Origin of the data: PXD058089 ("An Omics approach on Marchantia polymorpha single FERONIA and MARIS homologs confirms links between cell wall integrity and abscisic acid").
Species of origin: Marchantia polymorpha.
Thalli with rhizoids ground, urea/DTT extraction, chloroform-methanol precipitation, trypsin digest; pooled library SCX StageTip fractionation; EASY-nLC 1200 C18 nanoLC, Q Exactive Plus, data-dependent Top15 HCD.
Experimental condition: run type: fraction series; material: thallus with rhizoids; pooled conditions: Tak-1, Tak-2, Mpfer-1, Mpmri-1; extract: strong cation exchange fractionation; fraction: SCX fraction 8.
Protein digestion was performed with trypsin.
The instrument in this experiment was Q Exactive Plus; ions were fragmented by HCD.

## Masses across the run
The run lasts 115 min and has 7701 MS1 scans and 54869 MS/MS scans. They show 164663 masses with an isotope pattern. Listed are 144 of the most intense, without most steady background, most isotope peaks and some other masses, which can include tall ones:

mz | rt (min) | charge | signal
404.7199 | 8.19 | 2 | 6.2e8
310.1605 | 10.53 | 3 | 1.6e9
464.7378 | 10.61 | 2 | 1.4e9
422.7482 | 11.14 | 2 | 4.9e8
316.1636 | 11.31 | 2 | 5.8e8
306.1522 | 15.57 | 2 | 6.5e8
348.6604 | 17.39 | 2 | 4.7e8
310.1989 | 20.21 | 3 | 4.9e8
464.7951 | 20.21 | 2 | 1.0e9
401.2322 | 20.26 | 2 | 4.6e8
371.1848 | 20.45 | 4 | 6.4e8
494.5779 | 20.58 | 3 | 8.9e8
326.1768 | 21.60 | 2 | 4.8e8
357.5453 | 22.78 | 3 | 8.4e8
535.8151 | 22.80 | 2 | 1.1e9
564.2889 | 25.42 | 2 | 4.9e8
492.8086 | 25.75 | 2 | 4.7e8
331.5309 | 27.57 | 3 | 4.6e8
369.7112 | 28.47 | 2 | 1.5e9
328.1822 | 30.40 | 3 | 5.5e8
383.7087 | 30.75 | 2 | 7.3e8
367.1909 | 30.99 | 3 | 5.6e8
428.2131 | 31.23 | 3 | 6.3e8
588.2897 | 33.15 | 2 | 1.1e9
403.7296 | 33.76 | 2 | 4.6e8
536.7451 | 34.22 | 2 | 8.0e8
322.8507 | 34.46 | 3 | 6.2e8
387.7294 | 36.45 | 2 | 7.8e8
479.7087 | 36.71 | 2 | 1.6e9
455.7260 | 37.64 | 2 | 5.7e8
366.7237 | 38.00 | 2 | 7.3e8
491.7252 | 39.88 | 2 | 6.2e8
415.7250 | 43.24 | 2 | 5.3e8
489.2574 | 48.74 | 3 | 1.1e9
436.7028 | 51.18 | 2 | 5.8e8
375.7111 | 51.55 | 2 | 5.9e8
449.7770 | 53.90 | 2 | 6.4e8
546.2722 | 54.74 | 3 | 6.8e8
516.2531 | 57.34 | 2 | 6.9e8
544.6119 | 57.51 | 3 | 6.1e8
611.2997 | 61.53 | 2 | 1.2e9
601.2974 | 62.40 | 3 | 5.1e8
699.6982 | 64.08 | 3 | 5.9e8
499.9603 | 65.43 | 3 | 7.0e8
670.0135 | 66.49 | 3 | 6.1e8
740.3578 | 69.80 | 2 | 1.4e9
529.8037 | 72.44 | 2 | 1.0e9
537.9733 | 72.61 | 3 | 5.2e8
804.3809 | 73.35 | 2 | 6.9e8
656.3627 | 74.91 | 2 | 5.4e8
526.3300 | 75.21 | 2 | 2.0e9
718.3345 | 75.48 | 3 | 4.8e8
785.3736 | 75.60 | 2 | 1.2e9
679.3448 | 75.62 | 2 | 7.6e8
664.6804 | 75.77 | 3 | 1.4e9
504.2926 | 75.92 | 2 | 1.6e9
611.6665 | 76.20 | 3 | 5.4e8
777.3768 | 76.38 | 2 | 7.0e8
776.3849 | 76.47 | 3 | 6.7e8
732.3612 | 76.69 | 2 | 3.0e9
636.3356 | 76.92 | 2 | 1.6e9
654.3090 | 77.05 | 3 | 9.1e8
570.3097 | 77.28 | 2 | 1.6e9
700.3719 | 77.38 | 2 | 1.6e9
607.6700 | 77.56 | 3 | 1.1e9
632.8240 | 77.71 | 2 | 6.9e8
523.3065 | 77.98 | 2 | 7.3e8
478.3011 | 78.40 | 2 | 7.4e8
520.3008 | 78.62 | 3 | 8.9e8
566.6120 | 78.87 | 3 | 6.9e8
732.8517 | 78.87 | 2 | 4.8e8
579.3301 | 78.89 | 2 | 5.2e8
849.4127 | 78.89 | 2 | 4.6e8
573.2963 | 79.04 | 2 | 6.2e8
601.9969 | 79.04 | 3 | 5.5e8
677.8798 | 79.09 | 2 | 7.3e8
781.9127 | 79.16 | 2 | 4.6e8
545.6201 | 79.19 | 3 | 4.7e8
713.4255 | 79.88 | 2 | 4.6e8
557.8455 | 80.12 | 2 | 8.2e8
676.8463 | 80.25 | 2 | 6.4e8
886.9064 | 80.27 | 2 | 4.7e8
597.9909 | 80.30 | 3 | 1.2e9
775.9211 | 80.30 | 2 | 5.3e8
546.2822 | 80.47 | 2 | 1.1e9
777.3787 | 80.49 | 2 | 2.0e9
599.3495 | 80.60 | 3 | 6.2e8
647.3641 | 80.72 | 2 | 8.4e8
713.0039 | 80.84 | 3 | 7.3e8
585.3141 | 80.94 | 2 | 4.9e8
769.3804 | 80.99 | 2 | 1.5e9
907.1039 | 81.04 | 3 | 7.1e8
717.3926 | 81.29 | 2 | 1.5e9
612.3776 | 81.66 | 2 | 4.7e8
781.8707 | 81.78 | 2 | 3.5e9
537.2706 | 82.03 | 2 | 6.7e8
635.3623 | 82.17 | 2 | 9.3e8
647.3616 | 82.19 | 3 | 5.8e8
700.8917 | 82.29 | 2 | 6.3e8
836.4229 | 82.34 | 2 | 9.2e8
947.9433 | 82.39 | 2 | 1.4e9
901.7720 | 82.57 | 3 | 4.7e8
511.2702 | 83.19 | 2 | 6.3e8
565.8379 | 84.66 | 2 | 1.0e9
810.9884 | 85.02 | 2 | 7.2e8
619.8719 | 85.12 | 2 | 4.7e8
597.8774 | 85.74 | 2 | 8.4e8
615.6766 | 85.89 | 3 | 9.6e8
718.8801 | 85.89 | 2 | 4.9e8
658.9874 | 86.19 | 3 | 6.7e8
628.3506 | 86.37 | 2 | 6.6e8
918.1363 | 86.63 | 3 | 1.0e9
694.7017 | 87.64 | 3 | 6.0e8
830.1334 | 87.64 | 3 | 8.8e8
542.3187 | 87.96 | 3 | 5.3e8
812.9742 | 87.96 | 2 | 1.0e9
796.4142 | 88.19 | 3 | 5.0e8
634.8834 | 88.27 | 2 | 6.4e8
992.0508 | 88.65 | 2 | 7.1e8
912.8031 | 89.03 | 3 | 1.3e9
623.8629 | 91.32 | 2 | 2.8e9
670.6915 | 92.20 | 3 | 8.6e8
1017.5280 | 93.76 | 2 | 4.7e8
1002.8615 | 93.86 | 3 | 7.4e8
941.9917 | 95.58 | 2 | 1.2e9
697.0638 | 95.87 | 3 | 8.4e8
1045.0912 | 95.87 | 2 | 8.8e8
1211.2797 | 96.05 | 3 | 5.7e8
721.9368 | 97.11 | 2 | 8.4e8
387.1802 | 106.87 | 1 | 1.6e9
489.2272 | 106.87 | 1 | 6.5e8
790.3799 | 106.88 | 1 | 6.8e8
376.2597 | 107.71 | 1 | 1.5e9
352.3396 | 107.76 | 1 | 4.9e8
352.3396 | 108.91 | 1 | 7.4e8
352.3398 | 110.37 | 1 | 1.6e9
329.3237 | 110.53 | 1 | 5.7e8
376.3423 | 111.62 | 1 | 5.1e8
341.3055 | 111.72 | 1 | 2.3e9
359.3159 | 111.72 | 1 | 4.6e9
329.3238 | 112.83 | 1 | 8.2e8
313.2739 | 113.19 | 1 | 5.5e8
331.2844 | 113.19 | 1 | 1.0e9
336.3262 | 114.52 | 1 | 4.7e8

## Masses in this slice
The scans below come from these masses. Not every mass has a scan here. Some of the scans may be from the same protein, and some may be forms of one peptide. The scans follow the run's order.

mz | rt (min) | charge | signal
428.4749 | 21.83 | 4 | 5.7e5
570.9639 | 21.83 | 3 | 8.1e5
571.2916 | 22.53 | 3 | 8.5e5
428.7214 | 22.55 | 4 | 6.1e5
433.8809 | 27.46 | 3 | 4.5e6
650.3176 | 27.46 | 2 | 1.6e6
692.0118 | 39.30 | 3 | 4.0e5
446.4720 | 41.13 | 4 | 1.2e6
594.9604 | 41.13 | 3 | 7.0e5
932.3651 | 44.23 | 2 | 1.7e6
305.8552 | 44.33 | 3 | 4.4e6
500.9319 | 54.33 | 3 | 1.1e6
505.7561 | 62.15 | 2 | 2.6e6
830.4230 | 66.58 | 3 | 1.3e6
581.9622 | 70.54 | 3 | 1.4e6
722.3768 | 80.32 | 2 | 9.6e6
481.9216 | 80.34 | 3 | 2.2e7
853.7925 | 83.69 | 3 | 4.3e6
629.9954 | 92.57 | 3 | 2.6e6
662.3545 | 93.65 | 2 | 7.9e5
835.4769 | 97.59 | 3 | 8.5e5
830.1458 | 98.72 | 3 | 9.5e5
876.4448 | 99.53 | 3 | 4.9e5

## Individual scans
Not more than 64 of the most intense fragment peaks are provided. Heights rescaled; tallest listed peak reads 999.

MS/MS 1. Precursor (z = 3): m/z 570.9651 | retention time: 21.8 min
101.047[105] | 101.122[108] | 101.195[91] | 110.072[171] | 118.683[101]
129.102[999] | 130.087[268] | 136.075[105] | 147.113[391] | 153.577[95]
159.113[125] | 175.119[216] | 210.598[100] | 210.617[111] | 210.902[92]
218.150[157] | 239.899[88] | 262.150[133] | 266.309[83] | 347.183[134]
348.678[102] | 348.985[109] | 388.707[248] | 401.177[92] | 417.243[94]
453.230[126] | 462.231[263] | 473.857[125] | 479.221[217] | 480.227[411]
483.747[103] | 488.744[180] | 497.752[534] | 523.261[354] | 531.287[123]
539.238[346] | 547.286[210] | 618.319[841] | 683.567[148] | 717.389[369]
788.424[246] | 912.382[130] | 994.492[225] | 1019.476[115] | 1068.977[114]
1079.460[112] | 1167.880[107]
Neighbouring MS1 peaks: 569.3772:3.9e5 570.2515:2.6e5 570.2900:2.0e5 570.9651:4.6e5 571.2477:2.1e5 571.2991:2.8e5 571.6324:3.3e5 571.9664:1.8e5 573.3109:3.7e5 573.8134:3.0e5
Candidate: KQEHLGTEAVSNGAAAK
Posterior probability: 0.99
Protein: Polyglutamine-binding protein 1 (AXG93_1130s1370, A0A176VG57)
Peak annotations: 129.102 [y1-H2O], 618.319 [y7], 497.752 [b9(2+)], 147.113 [y1], 717.389 [y8], 523.261 [b4], 130.087 [y1-NH3], 462.231 [b8(2+)], 388.707 [b7-H2O(2+)], 788.424 [y9], 994.492 [b9], 547.286 [b10(2+)], 488.744 [b9-H2O(2+)], 110.072 [immonium H], 218.150 [y2], 347.183 [b6(2+)], 453.230 [b8-H2O(2+)], 531.287 [y6], 417.243 [y5]

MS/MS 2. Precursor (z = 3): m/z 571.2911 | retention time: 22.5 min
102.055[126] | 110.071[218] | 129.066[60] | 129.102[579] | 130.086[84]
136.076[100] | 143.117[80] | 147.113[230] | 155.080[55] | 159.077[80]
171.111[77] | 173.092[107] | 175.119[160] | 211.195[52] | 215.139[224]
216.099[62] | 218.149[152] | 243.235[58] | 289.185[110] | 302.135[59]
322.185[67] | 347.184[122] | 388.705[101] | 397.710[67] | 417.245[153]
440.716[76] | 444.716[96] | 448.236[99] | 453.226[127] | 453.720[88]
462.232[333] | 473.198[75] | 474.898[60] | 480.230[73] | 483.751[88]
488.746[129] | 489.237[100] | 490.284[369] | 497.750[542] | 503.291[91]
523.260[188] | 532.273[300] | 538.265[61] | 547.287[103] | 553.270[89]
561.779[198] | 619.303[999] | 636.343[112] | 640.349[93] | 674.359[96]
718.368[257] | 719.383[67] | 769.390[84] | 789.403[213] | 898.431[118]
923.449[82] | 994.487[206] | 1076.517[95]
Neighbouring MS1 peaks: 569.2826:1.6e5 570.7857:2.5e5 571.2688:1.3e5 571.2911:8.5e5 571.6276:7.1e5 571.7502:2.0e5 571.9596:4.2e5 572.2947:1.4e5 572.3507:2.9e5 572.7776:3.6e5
Compared with scan 1, this peptide measures about 0.98 Da heavier. Shared peaks include scan 1's b6(2+), b8(2+), b9, b9(2+), b10(2+), y1, y2 and y5. Moved by the same mass: scan 1's y6 to 532.273, y7 to 619.303, y8 to 718.368, y9 to 789.403.
Candidate: KQEHLGTEAVSN(+0.98)GAAAK
Posterior probability: 0.99
Protein: Polyglutamine-binding protein 1 (AXG93_1130s1370, A0A176VG57)
Peak annotations: 619.303 [y7], 129.102 [y1-H2O], 497.750 [b9(2+)], 462.232 [b8(2+)], 532.273 [y6], 718.368 [y8], 147.113 [y1], 110.071 [immonium H], 789.403 [y9], 994.487 [b9], 523.260 [b4], 417.245 [y5], 218.149 [y2], 488.746 [b9-H2O(2+)], 453.226 [b8-H2O(2+)], 102.055 [immonium E], 347.184 [b6(2+)], 636.343 [b5], 289.185 [y3], 547.287 [b10(2+)], 388.705 [b7-H2O(2+)], 489.237 [b9-NH3(2+)], 1076.517 [y12], 453.720 [b8-NH3(2+)], 130.086 [y1-NH3], 923.449 [b8], 143.117 [LG-CO internal], 159.077 [GT internal], 171.111 [LG internal], 397.710 [b7(2+)], 129.066 [GA internal], 302.135 [TEA internal]

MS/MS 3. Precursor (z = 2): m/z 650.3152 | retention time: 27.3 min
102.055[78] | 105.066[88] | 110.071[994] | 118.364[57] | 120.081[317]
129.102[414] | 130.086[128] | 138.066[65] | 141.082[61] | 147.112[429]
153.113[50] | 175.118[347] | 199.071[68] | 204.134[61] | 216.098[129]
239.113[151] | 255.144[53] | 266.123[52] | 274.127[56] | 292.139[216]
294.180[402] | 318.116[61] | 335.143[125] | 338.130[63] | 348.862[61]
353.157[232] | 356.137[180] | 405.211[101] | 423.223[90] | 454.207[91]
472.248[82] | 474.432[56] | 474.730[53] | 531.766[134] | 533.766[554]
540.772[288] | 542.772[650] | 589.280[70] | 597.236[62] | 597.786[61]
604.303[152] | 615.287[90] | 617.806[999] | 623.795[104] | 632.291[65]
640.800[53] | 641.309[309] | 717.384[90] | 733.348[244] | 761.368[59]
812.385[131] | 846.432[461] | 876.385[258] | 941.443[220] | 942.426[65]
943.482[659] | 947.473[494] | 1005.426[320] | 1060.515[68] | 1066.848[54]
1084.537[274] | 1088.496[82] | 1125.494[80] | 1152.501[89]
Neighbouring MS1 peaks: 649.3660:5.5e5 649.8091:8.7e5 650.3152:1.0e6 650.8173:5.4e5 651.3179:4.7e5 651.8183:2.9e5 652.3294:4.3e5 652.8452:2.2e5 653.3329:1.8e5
Candidate: SQHTLENSIDR
Posterior probability: 0.85
Protein: Biogenesis of lysosome-related organelles complex 1 subunit 7 (Mp_4g09530, A0AAF6B848)
Peak annotations: 110.071 [immonium H], 542.772 [y9(2+)], 533.766 [y9-H2O(2+)], 947.473 [y8], 846.432 [y7], 175.118 [y1], 641.309 [parent-H2O(2+)], 1084.537 [y9], 733.348 [y6], 353.157 [b3], 604.303 [y5], 239.113 [HT internal], 216.098 [b2], 335.143 [b3-H2O], 454.207 [b4], 472.248 [y4-H2O], 102.055 [immonium E], 199.071 [b2-NH3], 266.123 [QH internal]

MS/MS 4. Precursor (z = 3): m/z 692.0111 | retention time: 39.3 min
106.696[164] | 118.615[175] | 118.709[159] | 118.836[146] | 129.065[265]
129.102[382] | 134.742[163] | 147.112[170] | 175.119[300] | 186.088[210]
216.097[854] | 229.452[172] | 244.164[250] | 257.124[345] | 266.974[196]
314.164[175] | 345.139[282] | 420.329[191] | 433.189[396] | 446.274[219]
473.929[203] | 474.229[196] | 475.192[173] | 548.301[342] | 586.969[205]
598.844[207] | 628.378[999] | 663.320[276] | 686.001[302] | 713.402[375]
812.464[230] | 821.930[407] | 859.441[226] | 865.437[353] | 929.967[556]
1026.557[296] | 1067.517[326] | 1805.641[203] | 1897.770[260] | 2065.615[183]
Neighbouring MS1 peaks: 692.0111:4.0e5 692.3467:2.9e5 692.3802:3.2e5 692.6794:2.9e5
Candidate: TNESSWERPKPVN(+0.98)GVSASK
Posterior probability: 0.90
Protein: Polyglutamine-binding protein 1 (AXG93_1130s1370, A0A176VG57)
Peak annotations: 216.097 [b2], 929.967 [y17(2+)], 821.930 [y15(2+)], 129.102 [y1-H2O], 865.437 [y16(2+)], 548.301 [y6], 686.001 [parent-H2O(3+)], 345.139 [b3], 663.320 [y7], 859.441 [y9], 147.112 [y1]

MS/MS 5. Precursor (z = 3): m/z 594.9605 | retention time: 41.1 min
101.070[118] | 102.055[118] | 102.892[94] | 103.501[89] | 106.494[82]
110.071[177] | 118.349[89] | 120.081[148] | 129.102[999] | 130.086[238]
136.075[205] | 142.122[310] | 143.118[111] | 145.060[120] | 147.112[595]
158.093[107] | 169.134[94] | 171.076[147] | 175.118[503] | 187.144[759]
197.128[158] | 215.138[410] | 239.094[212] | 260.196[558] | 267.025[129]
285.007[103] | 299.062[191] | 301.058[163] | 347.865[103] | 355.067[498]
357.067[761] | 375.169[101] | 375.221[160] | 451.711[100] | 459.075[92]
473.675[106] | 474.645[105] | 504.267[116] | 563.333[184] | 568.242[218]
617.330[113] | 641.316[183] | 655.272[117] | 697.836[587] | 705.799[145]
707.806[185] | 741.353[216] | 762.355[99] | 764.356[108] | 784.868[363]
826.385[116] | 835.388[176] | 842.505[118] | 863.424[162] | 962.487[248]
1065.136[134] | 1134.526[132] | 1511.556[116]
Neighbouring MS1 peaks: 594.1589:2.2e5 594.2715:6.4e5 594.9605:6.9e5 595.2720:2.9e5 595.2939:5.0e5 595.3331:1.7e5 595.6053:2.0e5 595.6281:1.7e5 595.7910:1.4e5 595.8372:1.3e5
Candidate: ITSSPYNHEIHEDIK
Posterior probability: 0.99
Protein: AAA+ ATPase domain-containing protein (AXG93_2253s1010, A0A176VS97)
Peak annotations: 129.102 [y1-H2O], 187.144 [a2], 147.112 [y1], 697.836 [y11(2+)], 260.196 [y2], 215.138 [b2], 784.868 [y13(2+)], 130.086 [y1-NH3], 741.353 [y12(2+)], 136.075 [immonium Y], 110.071 [immonium H], 835.388 [y14(2+)], 375.221 [y3], 197.128 [b2-H2O], 102.055 [immonium E], 826.385 [y14-H2O(2+)], 504.267 [y4]

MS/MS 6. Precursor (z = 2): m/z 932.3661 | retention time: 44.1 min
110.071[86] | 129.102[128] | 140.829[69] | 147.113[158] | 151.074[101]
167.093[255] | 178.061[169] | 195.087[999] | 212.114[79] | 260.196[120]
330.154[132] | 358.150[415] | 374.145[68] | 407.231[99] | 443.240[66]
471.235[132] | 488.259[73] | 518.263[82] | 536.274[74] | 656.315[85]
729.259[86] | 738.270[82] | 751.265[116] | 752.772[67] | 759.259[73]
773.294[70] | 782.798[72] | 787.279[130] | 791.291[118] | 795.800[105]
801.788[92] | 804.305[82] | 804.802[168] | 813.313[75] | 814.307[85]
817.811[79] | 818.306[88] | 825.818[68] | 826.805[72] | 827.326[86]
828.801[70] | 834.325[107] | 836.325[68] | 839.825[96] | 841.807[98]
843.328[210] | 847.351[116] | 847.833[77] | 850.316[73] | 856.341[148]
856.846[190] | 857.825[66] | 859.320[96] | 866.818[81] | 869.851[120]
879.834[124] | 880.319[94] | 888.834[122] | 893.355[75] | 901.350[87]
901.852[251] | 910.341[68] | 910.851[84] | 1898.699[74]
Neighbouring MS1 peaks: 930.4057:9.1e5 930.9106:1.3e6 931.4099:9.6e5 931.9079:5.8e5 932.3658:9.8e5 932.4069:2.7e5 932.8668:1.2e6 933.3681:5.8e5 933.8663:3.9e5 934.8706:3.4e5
Candidate: no confident match

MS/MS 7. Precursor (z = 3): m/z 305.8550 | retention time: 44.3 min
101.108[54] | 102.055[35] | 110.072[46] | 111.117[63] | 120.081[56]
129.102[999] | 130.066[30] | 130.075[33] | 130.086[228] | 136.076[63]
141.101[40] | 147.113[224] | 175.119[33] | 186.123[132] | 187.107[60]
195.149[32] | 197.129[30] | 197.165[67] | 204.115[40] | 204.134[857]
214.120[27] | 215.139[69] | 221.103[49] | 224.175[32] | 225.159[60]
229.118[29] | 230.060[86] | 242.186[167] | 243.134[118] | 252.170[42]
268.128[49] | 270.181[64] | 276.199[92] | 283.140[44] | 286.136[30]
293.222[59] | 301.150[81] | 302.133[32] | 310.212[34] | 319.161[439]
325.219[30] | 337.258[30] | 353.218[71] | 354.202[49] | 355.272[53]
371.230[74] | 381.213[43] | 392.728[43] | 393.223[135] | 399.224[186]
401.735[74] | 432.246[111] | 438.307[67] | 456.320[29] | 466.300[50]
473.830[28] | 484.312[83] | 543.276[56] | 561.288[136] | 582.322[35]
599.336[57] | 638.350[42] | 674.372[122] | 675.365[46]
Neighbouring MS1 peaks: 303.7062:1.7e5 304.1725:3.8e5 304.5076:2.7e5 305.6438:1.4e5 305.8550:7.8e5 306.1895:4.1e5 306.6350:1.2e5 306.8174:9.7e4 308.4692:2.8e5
Candidate: LKLEIDGK
Posterior probability: 0.99
Protein: DNA-directed RNA polymerase subunit beta (rpoB, P06272)
Peak annotations: 129.102 [y1-H2O], 204.134 [y2], 319.161 [y3], 130.086 [y1-NH3], 147.113 [y1], 242.186 [b2], 561.288 [y5], 393.223 [y7-NH3(2+)], 186.123 [y2-H2O], 674.372 [y6], 243.134 [LE internal], 432.246 [y4], 484.312 [b4], 301.150 [y3-H2O], 401.735 [y7(2+)], 371.230 [KLE internal], 353.218 [KLE-H2O internal], 215.139 [LE-CO internal], 187.107 [y2-NH3], 225.159 [b2-NH3], 543.276 [y5-H2O], 101.108 [immonium K], 355.272 [b3], 466.300 [b4-H2O], 392.728 [y7-H2O(2+)], 102.055 [immonium E], 302.133 [y3-NH3], 224.175 [b2-H2O], 337.258 [b3-H2O], 229.118 [ID internal], 456.320 [a4]

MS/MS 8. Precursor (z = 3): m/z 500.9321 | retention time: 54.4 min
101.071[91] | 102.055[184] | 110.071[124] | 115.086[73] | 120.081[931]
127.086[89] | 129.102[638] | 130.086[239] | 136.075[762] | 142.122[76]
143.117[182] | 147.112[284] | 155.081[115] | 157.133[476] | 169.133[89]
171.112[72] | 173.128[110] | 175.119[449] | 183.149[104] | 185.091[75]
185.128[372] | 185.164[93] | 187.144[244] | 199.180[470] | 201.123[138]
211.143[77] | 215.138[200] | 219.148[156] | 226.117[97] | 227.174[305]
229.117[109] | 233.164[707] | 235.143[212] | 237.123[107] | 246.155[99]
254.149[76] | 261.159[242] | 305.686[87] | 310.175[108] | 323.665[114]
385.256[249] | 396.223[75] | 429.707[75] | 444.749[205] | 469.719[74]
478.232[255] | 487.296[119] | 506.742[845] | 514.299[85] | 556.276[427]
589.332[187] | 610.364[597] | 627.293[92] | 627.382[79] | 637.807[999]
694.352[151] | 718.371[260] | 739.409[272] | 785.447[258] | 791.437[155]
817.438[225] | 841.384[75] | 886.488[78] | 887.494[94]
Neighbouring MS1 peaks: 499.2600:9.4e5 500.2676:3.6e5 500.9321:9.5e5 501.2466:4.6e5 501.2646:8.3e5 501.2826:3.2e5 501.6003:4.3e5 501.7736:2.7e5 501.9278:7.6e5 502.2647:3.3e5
Candidate: ILYVGPPDEDARR
Posterior probability: 0.99
Protein: AAA+ ATPase domain-containing protein (AXG93_2253s1010, A0A176VS97)
Peak annotations: 637.807 [y11(2+)], 506.742 [y9(2+)], 136.075 [immonium Y], 199.180 [a2], 175.119 [y1], 556.276 [y10(2+)], 227.174 [b2], 478.232 [y8(2+)], 102.055 [immonium E], 694.352 [y12(2+)], 323.665 [y5(2+)], 254.149 [VGP internal], 841.384 [y7-NH3], 429.707 [y7(2+)], 469.719 [y8-NH3(2+)]

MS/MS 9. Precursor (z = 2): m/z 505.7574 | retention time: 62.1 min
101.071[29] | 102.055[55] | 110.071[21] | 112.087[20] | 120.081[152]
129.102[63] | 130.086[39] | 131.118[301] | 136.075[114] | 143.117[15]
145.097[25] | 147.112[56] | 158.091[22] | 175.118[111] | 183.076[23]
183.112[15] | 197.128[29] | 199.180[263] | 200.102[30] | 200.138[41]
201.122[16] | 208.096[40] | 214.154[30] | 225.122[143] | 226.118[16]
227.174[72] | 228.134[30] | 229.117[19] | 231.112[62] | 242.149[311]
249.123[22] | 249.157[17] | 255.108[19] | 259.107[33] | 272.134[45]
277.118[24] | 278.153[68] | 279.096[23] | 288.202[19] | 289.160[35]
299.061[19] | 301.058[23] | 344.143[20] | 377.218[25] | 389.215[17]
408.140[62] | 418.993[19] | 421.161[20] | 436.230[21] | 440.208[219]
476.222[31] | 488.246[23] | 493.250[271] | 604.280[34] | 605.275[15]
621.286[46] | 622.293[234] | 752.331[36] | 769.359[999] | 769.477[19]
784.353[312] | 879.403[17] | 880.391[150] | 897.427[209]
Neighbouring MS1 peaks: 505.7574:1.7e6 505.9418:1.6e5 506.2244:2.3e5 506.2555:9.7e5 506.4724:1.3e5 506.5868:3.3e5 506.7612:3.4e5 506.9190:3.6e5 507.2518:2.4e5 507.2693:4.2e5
Candidate: IQFEGFNR
Posterior probability: 0.99
Protein: DNA-directed RNA polymerase subunit beta (rpoB, P06272)
Peak annotations: 769.359 [y6], 242.149 [b2], 493.250 [y4], 622.293 [y5], 440.208 [y7-H2O(2+)], 897.427 [y7], 120.081 [immonium F], 880.391 [y7-NH3], 225.122 [b2-NH3], 175.118 [y1], 102.055 [immonium E], 272.134 [y2-NH3], 752.331 [y6-NH3], 289.160 [y2], 604.280 [y5-H2O], 259.107 [FE-H2O internal], 476.222 [y4-NH3], 214.154 [a2], 101.071 [immonium Q], 277.118 [FE internal], 158.091 [y1-NH3], 249.123 [FE-CO internal], 436.230 [y3], 112.087 [immonium R-NH3], 879.403 [y7-H2O], 389.215 [b3]

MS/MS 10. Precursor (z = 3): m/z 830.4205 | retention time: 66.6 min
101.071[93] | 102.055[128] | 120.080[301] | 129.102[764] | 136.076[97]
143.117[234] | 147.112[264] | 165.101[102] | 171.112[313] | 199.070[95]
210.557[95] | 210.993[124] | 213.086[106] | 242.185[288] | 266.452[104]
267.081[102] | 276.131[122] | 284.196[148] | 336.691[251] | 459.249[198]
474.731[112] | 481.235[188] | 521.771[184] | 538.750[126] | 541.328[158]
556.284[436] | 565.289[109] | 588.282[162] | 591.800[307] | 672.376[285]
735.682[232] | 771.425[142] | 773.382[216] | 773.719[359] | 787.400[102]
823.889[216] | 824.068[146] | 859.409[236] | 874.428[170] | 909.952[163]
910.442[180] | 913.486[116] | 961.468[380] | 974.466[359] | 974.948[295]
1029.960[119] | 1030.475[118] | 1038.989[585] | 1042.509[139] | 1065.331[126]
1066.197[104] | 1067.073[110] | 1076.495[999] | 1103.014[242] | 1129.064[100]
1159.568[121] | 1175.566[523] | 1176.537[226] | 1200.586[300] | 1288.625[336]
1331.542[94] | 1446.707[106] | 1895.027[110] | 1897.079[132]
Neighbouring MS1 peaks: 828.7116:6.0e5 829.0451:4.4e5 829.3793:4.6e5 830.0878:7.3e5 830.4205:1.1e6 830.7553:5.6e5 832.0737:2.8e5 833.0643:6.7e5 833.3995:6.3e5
Candidate: GILKEETAAESALVDSSDGRPSQK isolated at M+1
Posterior probability: 0.99
Protein: Polyglutamine-binding protein 1 (AXG93_1130s1370, A0A176VG57)
Peak annotations: 1076.495 [y10], 129.102 [y1-H2O], 1038.989 [y20(2+)], 1175.566 [y11], 556.284 [b11-H2O(2+)], 961.468 [y9], 773.719 [y22(3+) isotope], 974.466 [y19(2+)], 1288.625 [y12], 171.112 [b2], 591.800 [b12-H2O(2+)], 1200.586 [b12], 242.185 [LK internal], 672.376 [y6], 147.112 [y1], 336.691 [y6(2+)], 1103.014 [y21(2+)], 859.409 [y17(2+)], 143.117 [a2], 773.382 [y22(3+)], 823.889 [y16(2+)], 459.249 [y4], 481.235 [y9(2+)], 521.771 [b10(2+)], 874.428 [y8], 909.952 [y18(2+)], 588.282 [y11(2+)], 541.328 [b5], 284.196 [b3], 824.068 [parent-H2O(3+)], 771.425 [b7], 102.055 [immonium E], 538.750 [y10(2+)], 1159.568 [y22(2+)], 1029.960 [y20-H2O(2+)], 1030.475 [y20-NH3(2+)], 913.486 [b9], 565.289 [b11(2+)], 1446.707 [y14], 787.400 [y7], 101.071 [immonium Q]

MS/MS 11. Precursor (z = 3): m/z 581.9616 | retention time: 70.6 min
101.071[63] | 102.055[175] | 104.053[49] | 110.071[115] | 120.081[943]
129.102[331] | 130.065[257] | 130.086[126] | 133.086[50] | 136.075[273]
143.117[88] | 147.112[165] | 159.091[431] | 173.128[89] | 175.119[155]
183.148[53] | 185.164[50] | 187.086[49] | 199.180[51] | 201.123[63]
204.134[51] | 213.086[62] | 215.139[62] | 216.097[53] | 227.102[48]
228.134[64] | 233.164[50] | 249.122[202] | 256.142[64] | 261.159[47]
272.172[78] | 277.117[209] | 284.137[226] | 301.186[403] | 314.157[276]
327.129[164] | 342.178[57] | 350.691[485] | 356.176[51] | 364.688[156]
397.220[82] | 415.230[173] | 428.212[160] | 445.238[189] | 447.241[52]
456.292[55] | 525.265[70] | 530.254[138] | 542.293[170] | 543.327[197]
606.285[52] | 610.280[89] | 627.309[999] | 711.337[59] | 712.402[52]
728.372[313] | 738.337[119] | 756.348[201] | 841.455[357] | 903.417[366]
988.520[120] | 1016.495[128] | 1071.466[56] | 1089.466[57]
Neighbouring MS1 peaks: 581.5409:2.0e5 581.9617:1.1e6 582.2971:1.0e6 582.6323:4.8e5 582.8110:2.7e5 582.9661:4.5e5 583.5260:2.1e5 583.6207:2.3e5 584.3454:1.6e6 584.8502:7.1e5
Candidate: KTTNPWLFEPDNPGK
Posterior probability: 0.99
Protein: DNA-directed RNA polymerase subunit beta (rpoB, P06272)
Peak annotations: 627.309 [y6], 120.081 [immonium F], 159.091 [immonium W], 301.186 [y3], 903.417 [y8], 841.455 [b7], 129.102 [y1-H2O], 728.372 [b6], 314.157 [y6(2+)], 284.137 [PW internal], 277.117 [FE internal], 249.122 [FE-CO internal], 756.348 [y7], 445.238 [b4], 102.055 [immonium E], 415.230 [y4], 542.293 [b5], 147.112 [y1], 327.129 [PDN internal], 428.212 [b4-NH3], 364.688 [b6(2+)], 530.254 [y5], 1016.495 [y9], 130.086 [y1-NH3], 988.520 [b8], 738.337 [y7-H2O], 610.280 [y6-NH3], 397.220 [y4-H2O], 525.265 [b5-NH3], 256.142 [PW-CO internal], 213.086 [PD internal], 711.337 [b6-NH3], 216.097 [TN internal], 447.241 [WLF internal], 204.134 [y2], 356.176 [b6-NH3(2+)], 233.164 [LF-CO internal], 227.102 [EP internal], 261.159 [LF internal]

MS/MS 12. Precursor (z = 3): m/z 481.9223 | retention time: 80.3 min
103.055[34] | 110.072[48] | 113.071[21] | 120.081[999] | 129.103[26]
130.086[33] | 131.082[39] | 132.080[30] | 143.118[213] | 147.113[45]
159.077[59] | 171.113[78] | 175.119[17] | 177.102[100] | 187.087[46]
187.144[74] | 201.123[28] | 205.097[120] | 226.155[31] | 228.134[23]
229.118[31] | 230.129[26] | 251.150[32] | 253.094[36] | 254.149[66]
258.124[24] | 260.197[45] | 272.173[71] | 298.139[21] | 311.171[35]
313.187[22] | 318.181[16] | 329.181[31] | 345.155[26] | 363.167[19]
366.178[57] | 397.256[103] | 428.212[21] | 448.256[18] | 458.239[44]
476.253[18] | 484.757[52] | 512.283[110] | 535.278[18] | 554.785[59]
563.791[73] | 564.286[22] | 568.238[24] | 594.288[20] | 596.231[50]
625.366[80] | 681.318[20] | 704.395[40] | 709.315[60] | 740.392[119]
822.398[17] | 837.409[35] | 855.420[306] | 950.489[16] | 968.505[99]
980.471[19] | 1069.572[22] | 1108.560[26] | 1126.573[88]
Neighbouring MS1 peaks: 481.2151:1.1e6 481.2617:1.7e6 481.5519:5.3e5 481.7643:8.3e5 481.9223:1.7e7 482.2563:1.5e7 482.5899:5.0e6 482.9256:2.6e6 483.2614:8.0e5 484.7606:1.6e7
Candidate: FGIGTIDDIDHLK
Posterior probability: 0.99
Protein: DNA-directed RNA polymerase subunit beta (rpoB, P06272)
Peak annotations: 120.081 [immonium F], 855.420 [y7], 143.118 [GI-CO internal], 205.097 [b2], 740.392 [y6], 512.283 [y4], 397.256 [y3], 177.102 [a2], 968.505 [y8], 1126.573 [y10], 625.366 [y5], 171.113 [GI internal], 563.791 [y10(2+)], 159.077 [GT internal], 554.785 [y10-H2O(2+)], 366.178 [IDH internal], 484.757 [y8(2+)], 110.072 [immonium H], 187.087 [b2-H2O], 260.197 [y2], 147.113 [y1], 458.239 [b5-H2O], 131.082 [GT-CO internal], 253.094 [DH internal], 837.409 [y7-H2O], 130.086 [y1-NH3], 251.150 [HL internal], 229.118 [ID internal], 329.181 [GIGT internal], 201.123 [ID-CO internal], 1108.560 [y10-H2O], 129.103 [y1-H2O], 228.134 [GIG internal], 313.187 [y5(2+)], 428.212 [y7(2+)], 476.253 [b5], 448.256 [a5], 535.278 [y9(2+)], 950.489 [y8-H2O], 318.181 [b3]

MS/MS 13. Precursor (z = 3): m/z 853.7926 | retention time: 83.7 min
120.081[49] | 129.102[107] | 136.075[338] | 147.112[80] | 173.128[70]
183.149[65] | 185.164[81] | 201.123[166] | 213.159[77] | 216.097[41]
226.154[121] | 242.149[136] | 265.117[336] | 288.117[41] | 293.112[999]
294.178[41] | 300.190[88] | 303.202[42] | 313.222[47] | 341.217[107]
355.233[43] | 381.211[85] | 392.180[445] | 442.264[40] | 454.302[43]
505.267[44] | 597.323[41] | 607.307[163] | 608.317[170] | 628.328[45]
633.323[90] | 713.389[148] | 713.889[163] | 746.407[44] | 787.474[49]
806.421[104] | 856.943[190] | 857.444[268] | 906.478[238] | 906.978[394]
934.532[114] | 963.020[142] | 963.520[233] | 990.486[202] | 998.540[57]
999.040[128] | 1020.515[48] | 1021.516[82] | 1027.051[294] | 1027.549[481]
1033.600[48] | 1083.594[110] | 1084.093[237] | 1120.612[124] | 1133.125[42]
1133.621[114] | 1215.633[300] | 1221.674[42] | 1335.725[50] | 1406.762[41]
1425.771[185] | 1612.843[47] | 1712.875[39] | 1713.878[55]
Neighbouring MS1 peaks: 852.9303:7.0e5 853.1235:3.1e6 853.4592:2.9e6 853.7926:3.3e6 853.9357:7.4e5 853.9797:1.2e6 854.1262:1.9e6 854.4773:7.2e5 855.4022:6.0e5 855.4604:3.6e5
Candidate: YEVLGAIVTGEPIPKPNTAPESFK isolated at M+2
Posterior probability: 0.99
Protein: DNA-directed RNA polymerase subunit beta (rpoB, P06272)
Peak annotations: 293.112 [b2], 1027.549 [y20(2+) isotope], 392.180 [b3], 906.978 [y17(2+) isotope], 136.075 [immonium Y], 265.117 [a2], 1215.633 [y11], 1027.051 [y20(2+)], 857.444 [y16(2+) isotope], 906.478 [y17(2+)], 1084.093 [y21(2+) isotope], 963.520 [y18(2+) isotope], 990.486 [y9], 856.943 [y16(2+)], 1425.771 [y13], 608.317 [y11(2+)], 201.123 [VT internal], 607.307 [y5], 713.889 [y13(2+) isotope], 713.389 [y13(2+)], 963.020 [y18(2+)], 242.149 [LGA internal], 999.040 [y19(2+) isotope], 226.154 [PK internal], 1133.621 [y22(2+) isotope], 1083.594 [y21(2+)], 129.102 [y1-H2O], 341.217 [VLGA internal], 806.421 [y15(2+)], 633.323 [b6], 381.211 [y3], 185.164 [VL-CO internal], 147.112 [y1], 213.159 [VL internal], 173.128 [VT-CO internal], 998.540 [y19(2+)], 1713.878 [y16 isotope], 120.081 [immonium F], 505.267 [b4], 746.407 [b7], 355.233 [LGAI internal], 1133.125 [y22(2+)], 288.117 [TGE internal], 216.097 [NT internal], 294.178 [y2], 1712.875 [y16]

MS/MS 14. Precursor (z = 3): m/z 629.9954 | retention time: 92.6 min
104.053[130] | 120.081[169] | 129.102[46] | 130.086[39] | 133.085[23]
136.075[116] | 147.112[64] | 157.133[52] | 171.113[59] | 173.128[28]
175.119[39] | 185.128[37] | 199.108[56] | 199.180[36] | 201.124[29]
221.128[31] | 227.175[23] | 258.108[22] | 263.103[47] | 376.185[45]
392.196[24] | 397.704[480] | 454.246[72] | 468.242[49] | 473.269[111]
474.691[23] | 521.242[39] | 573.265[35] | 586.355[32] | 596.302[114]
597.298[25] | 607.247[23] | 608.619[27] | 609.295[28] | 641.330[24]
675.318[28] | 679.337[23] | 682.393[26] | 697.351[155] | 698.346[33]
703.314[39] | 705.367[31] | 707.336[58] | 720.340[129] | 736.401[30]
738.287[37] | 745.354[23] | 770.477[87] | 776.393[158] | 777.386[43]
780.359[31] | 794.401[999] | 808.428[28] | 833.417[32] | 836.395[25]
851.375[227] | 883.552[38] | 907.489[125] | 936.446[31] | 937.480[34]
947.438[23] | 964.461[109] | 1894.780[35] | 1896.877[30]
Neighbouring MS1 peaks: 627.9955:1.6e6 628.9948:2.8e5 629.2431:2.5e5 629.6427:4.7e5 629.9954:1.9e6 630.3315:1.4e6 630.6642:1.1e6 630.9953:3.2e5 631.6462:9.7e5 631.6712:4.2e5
Candidate: none found

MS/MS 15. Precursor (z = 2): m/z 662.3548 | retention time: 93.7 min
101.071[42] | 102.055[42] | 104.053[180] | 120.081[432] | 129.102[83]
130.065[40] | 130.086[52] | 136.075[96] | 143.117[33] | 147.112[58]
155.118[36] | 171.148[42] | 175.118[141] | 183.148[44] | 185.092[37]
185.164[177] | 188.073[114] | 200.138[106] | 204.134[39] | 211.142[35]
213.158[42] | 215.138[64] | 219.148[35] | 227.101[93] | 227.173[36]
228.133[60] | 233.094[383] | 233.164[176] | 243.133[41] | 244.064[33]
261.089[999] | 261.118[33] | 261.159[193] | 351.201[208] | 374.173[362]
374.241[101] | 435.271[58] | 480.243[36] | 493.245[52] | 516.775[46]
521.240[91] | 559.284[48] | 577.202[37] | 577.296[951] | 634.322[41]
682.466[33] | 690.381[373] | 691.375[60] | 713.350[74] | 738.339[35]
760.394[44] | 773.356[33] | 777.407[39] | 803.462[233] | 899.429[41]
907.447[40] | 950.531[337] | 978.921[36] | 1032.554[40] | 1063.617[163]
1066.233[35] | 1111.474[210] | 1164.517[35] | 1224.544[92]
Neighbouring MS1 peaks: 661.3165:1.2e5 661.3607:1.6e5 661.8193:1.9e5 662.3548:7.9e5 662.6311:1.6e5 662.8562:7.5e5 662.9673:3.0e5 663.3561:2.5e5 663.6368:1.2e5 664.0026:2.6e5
Candidate: MEIFILPEFGK
Posterior probability: 0.99
Protein: DNA-directed RNA polymerase subunit beta (rpoB, P06272)
Peak annotations: 261.089 [b2], 577.296 [y5], 120.081 [immonium F], 233.094 [a2], 690.381 [y6], 374.173 [b3], 950.531 [y8], 803.462 [y7], 351.201 [y3], 261.159 [IF internal], 104.053 [immonium M], 233.164 [IF-CO internal], 1063.617 [y9], 374.241 [IFI internal], 227.101 [PE internal], 521.240 [b4], 129.102 [y1-H2O], 215.138 [EI-CO internal], 147.112 [y1], 493.245 [a4], 130.086 [y1-NH3], 559.284 [y5-H2O], 183.148 [LP-CO internal], 102.055 [immonium E], 243.133 [EI internal], 634.322 [b5], 204.134 [y2], 227.173 [IL internal], 480.243 [y4], 211.142 [LP internal]

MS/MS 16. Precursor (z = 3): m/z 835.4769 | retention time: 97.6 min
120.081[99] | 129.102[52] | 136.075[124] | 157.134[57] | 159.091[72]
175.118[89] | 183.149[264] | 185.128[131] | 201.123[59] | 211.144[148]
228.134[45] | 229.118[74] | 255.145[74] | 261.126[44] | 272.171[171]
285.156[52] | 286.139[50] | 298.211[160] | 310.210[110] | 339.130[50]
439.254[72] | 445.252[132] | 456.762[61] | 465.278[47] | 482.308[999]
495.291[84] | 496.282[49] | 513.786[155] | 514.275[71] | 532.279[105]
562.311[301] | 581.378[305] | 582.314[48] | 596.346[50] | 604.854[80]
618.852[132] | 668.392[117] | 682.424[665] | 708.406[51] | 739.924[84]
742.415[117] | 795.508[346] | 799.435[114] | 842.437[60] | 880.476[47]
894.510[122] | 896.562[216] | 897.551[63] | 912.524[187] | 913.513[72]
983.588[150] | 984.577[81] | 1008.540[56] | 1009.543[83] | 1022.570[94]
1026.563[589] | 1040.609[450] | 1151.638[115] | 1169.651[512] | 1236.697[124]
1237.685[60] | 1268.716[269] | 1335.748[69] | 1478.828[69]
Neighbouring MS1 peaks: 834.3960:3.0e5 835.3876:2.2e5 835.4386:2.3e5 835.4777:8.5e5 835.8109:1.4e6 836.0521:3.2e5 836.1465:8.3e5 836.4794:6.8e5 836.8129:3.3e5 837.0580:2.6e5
Candidate: ALLM(+15.99)SPLGLNPLVEGSTLTVPLPR
Posterior probability: 0.99
Protein: Ribosome-recycling factor, chloroplastic (AXG93_1913s1700, A0A176WIM2)
Peak annotations: 482.308 [y4], 682.424 [y6], 1026.563 [b10], 1169.651 [y11], 1040.609 [y10], 795.508 [y7], 581.378 [y5], 1268.716 [y12], 183.149 [PL-CO internal], 896.562 [y8], 912.524 [b9], 272.171 [y2], 298.211 [b3], 983.588 [y9], 211.144 [PL internal], 445.252 [b4], 185.128 [b2], 1236.697 [b12], 894.510 [b9-H2O], 742.415 [b7], 1151.638 [y11-H2O], 799.435 [b8], 310.210 [PLV internal], 532.279 [b5], 175.118 [y1], 495.291 [PLGLN internal], 739.924 [y14(2+)], 1009.543 [b10-NH3], 255.145 [y2-NH3], 229.118 [VE internal], 439.254 [PLVE internal], 514.275 [b5-H2O], 201.123 [TV internal], 157.134 [a2], 285.156 [GLN internal], 286.139 [VEG internal], 465.278 [y4-NH3], 228.134 [LN internal], 261.126 [LM(+15.99) internal]

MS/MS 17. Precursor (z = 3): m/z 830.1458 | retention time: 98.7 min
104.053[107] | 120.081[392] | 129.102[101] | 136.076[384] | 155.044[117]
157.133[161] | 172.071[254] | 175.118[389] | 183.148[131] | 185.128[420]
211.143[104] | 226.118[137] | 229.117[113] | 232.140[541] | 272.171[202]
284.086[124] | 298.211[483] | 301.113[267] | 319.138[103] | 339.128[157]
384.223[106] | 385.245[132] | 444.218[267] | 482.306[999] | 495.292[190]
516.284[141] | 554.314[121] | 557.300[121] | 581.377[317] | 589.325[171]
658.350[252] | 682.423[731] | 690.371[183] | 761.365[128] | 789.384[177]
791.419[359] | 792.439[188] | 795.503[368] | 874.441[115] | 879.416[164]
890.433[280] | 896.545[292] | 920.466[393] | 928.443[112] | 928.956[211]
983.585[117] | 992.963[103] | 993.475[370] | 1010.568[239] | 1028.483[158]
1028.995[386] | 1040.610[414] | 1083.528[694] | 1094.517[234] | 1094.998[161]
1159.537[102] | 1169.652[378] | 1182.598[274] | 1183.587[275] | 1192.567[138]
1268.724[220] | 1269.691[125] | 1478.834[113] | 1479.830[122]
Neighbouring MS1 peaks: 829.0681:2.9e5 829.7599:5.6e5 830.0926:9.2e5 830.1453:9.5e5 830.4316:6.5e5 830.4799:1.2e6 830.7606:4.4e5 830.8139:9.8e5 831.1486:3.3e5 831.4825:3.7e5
Against scan 16, this peptide measures about 15.99 Da lighter. Shared peaks include scan 16's y4, y5, y6, y7, y9, y10, y11 and y12. Shifted by that mass: scan 16's b5 to 516.284, b10 to 1010.568.
Candidate: ALLMSPLGLNPLVEGSTLTVPLPR
Posterior probability: 0.99
Protein: Ribosome-recycling factor, chloroplastic (AXG93_1913s1700, A0A176WIM2)
Peak annotations: 482.306 [y4], 682.423 [y6], 298.211 [b3], 185.128 [b2], 1040.610 [y10], 175.118 [y1], 1169.652 [y11], 795.503 [y7], 581.377 [y5], 1010.568 [b10], 1268.724 [y12], 272.171 [y2], 495.292 [PLGLN internal], 157.133 [a2], 516.284 [b5], 983.585 [y9], 104.053 [immonium M]
Probable co-eluting peptide: VSSTETGVIFGNIVYETTSVLDR/3 at m/z 829.76, with 589.325 [y5], 761.365 [b8], 791.419 [y7], 920.466 [y8], 1083.528 [y9], 1182.598 [y10]

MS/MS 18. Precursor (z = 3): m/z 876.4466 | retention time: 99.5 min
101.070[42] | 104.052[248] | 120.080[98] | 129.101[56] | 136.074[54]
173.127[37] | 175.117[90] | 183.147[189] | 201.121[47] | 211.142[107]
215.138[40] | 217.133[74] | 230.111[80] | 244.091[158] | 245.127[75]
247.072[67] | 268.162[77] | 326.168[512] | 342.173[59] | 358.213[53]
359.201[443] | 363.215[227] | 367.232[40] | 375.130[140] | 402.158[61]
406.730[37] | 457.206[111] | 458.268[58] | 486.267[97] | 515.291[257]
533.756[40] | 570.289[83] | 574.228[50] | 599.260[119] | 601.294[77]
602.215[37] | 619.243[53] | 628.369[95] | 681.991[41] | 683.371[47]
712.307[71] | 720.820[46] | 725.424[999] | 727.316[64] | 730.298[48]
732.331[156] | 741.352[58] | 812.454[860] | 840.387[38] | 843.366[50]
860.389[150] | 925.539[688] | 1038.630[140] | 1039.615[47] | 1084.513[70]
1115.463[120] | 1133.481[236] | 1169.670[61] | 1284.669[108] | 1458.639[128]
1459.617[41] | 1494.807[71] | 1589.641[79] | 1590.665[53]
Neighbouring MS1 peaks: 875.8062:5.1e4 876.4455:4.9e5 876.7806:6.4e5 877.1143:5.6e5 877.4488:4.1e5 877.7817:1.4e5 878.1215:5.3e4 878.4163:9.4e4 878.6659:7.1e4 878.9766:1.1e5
Candidate: QDMPFLQDGTPIDMILSPLGVPSR
Posterior probability: 0.99
Protein: DNA-directed RNA polymerase subunit beta (rpoB, P06272)
Peak annotations: 725.424 [y7], 812.454 [y8], 925.539 [y9], 326.168 [PID internal], 359.201 [y3], 515.291 [y5], 104.052 [immonium M], 1133.481 [b10], 363.215 [y7(2+)], 183.147 [PI-CO internal], 244.091 [b2], 732.331 [b6], 860.389 [b7], 1038.630 [y10], 375.130 [b3], 1458.639 [b13], 1115.463 [b10-H2O], 457.206 [PIDM internal], 211.142 [PI internal], 120.080 [immonium F], 486.267 [PFLQ internal], 628.369 [y6], 175.117 [y1], 570.289 [PIDMI internal], 268.162 [PLG internal], 601.294 [PFLQD internal], 245.127 [PF internal], 217.133 [PF-CO internal], 1494.807 [y14], 247.072 [DM internal], 402.158 [QDGT internal], 1169.670 [y11], 342.173 [y3-NH3], 458.268 [y4], 358.213 [MIL internal], 619.243 [b5], 843.366 [b7-NH3], 201.121 [LS internal], 683.371 [PIDMIL internal], 101.070 [a1], 367.232 [PLGV internal], 173.127 [LS-CO internal], 406.730 [y8(2+)]

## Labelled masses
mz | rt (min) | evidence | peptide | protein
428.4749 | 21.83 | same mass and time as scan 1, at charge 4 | KQEHLGTEAVSNGAAAK | Polyglutamine-binding protein 1 (A0A176VG57)
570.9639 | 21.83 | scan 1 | KQEHLGTEAVSNGAAAK | Polyglutamine-binding protein 1 (A0A176VG57)
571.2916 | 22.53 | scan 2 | KQEHLGTEAVSN(+0.98)GAAAK | Polyglutamine-binding protein 1 (A0A176VG57)
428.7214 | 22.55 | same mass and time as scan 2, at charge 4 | KQEHLGTEAVSN(+0.98)GAAAK | Polyglutamine-binding protein 1 (A0A176VG57)
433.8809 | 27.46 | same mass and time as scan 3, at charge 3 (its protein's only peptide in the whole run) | SQHTLENSIDR | Biogenesis of lysosome-related organelles complex 1 subunit 7 (A0AAF6B848) (rests on one peptide)
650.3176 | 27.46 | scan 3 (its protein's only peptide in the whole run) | SQHTLENSIDR | Biogenesis of lysosome-related organelles complex 1 subunit 7 (A0AAF6B848) (rests on one peptide)
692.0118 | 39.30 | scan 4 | TNESSWERPKPVN(+0.98)GVSASK | Polyglutamine-binding protein 1 (A0A176VG57)
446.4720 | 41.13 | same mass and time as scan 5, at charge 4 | ITSSPYNHEIHEDIK | AAA+ ATPase domain-containing protein (A0A176VS97)
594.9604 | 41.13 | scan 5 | ITSSPYNHEIHEDIK | AAA+ ATPase domain-containing protein (A0A176VS97)
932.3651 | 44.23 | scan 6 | no label | -
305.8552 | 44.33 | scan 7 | LKLEIDGK | rpoB
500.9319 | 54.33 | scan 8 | ILYVGPPDEDARR | AAA+ ATPase domain-containing protein (A0A176VS97)
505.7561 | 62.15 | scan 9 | IQFEGFNR | rpoB
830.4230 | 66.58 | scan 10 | GILKEETAAESALVDSSDGRPSQK isolated at M+1 | Polyglutamine-binding protein 1 (A0A176VG57)
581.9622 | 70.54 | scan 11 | KTTNPWLFEPDNPGK | rpoB
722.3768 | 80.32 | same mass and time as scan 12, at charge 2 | FGIGTIDDIDHLK | rpoB
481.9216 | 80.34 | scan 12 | FGIGTIDDIDHLK | rpoB
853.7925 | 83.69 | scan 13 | YEVLGAIVTGEPIPKPNTAPESFK isolated at M+2 | rpoB
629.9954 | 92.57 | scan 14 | no label | -
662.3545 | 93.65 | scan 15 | MEIFILPEFGK | rpoB
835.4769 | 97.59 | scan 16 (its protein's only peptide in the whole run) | ALLM(+15.99)SPLGLNPLVEGSTLTVPLPR | Ribosome-recycling factor, chloroplastic (A0A176WIM2) (rests on one peptide)
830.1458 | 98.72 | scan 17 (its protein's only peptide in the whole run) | ALLMSPLGLNPLVEGSTLTVPLPR | Ribosome-recycling factor, chloroplastic (A0A176WIM2) (rests on one peptide)
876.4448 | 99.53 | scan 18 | QDMPFLQDGTPIDMILSPLGVPSR | rpoB

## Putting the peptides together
- Scans 1, 2, 4 and 10: 3 peptides of Polyglutamine-binding protein 1 (AXG93_1130s1370, A0A176VG57). These scans cover residues 826-849 and 926-961 of its 1161 residues.
- Scans 5 and 8: 2 peptides of AAA+ ATPase domain-containing protein (AXG93_2253s1010, A0A176VS97). These scans cover residues 380-394 and 916-928 of its 1045 residues.
- Scans 7, 9, 11, 12, 13, 15 and 18: 7 peptides of DNA-directed RNA polymerase subunit beta (rpoB, P06272). These scans cover residues 1-19, 152-159, 293-305, 832-855, 905-919 and 1012-1035 of its 1065 residues.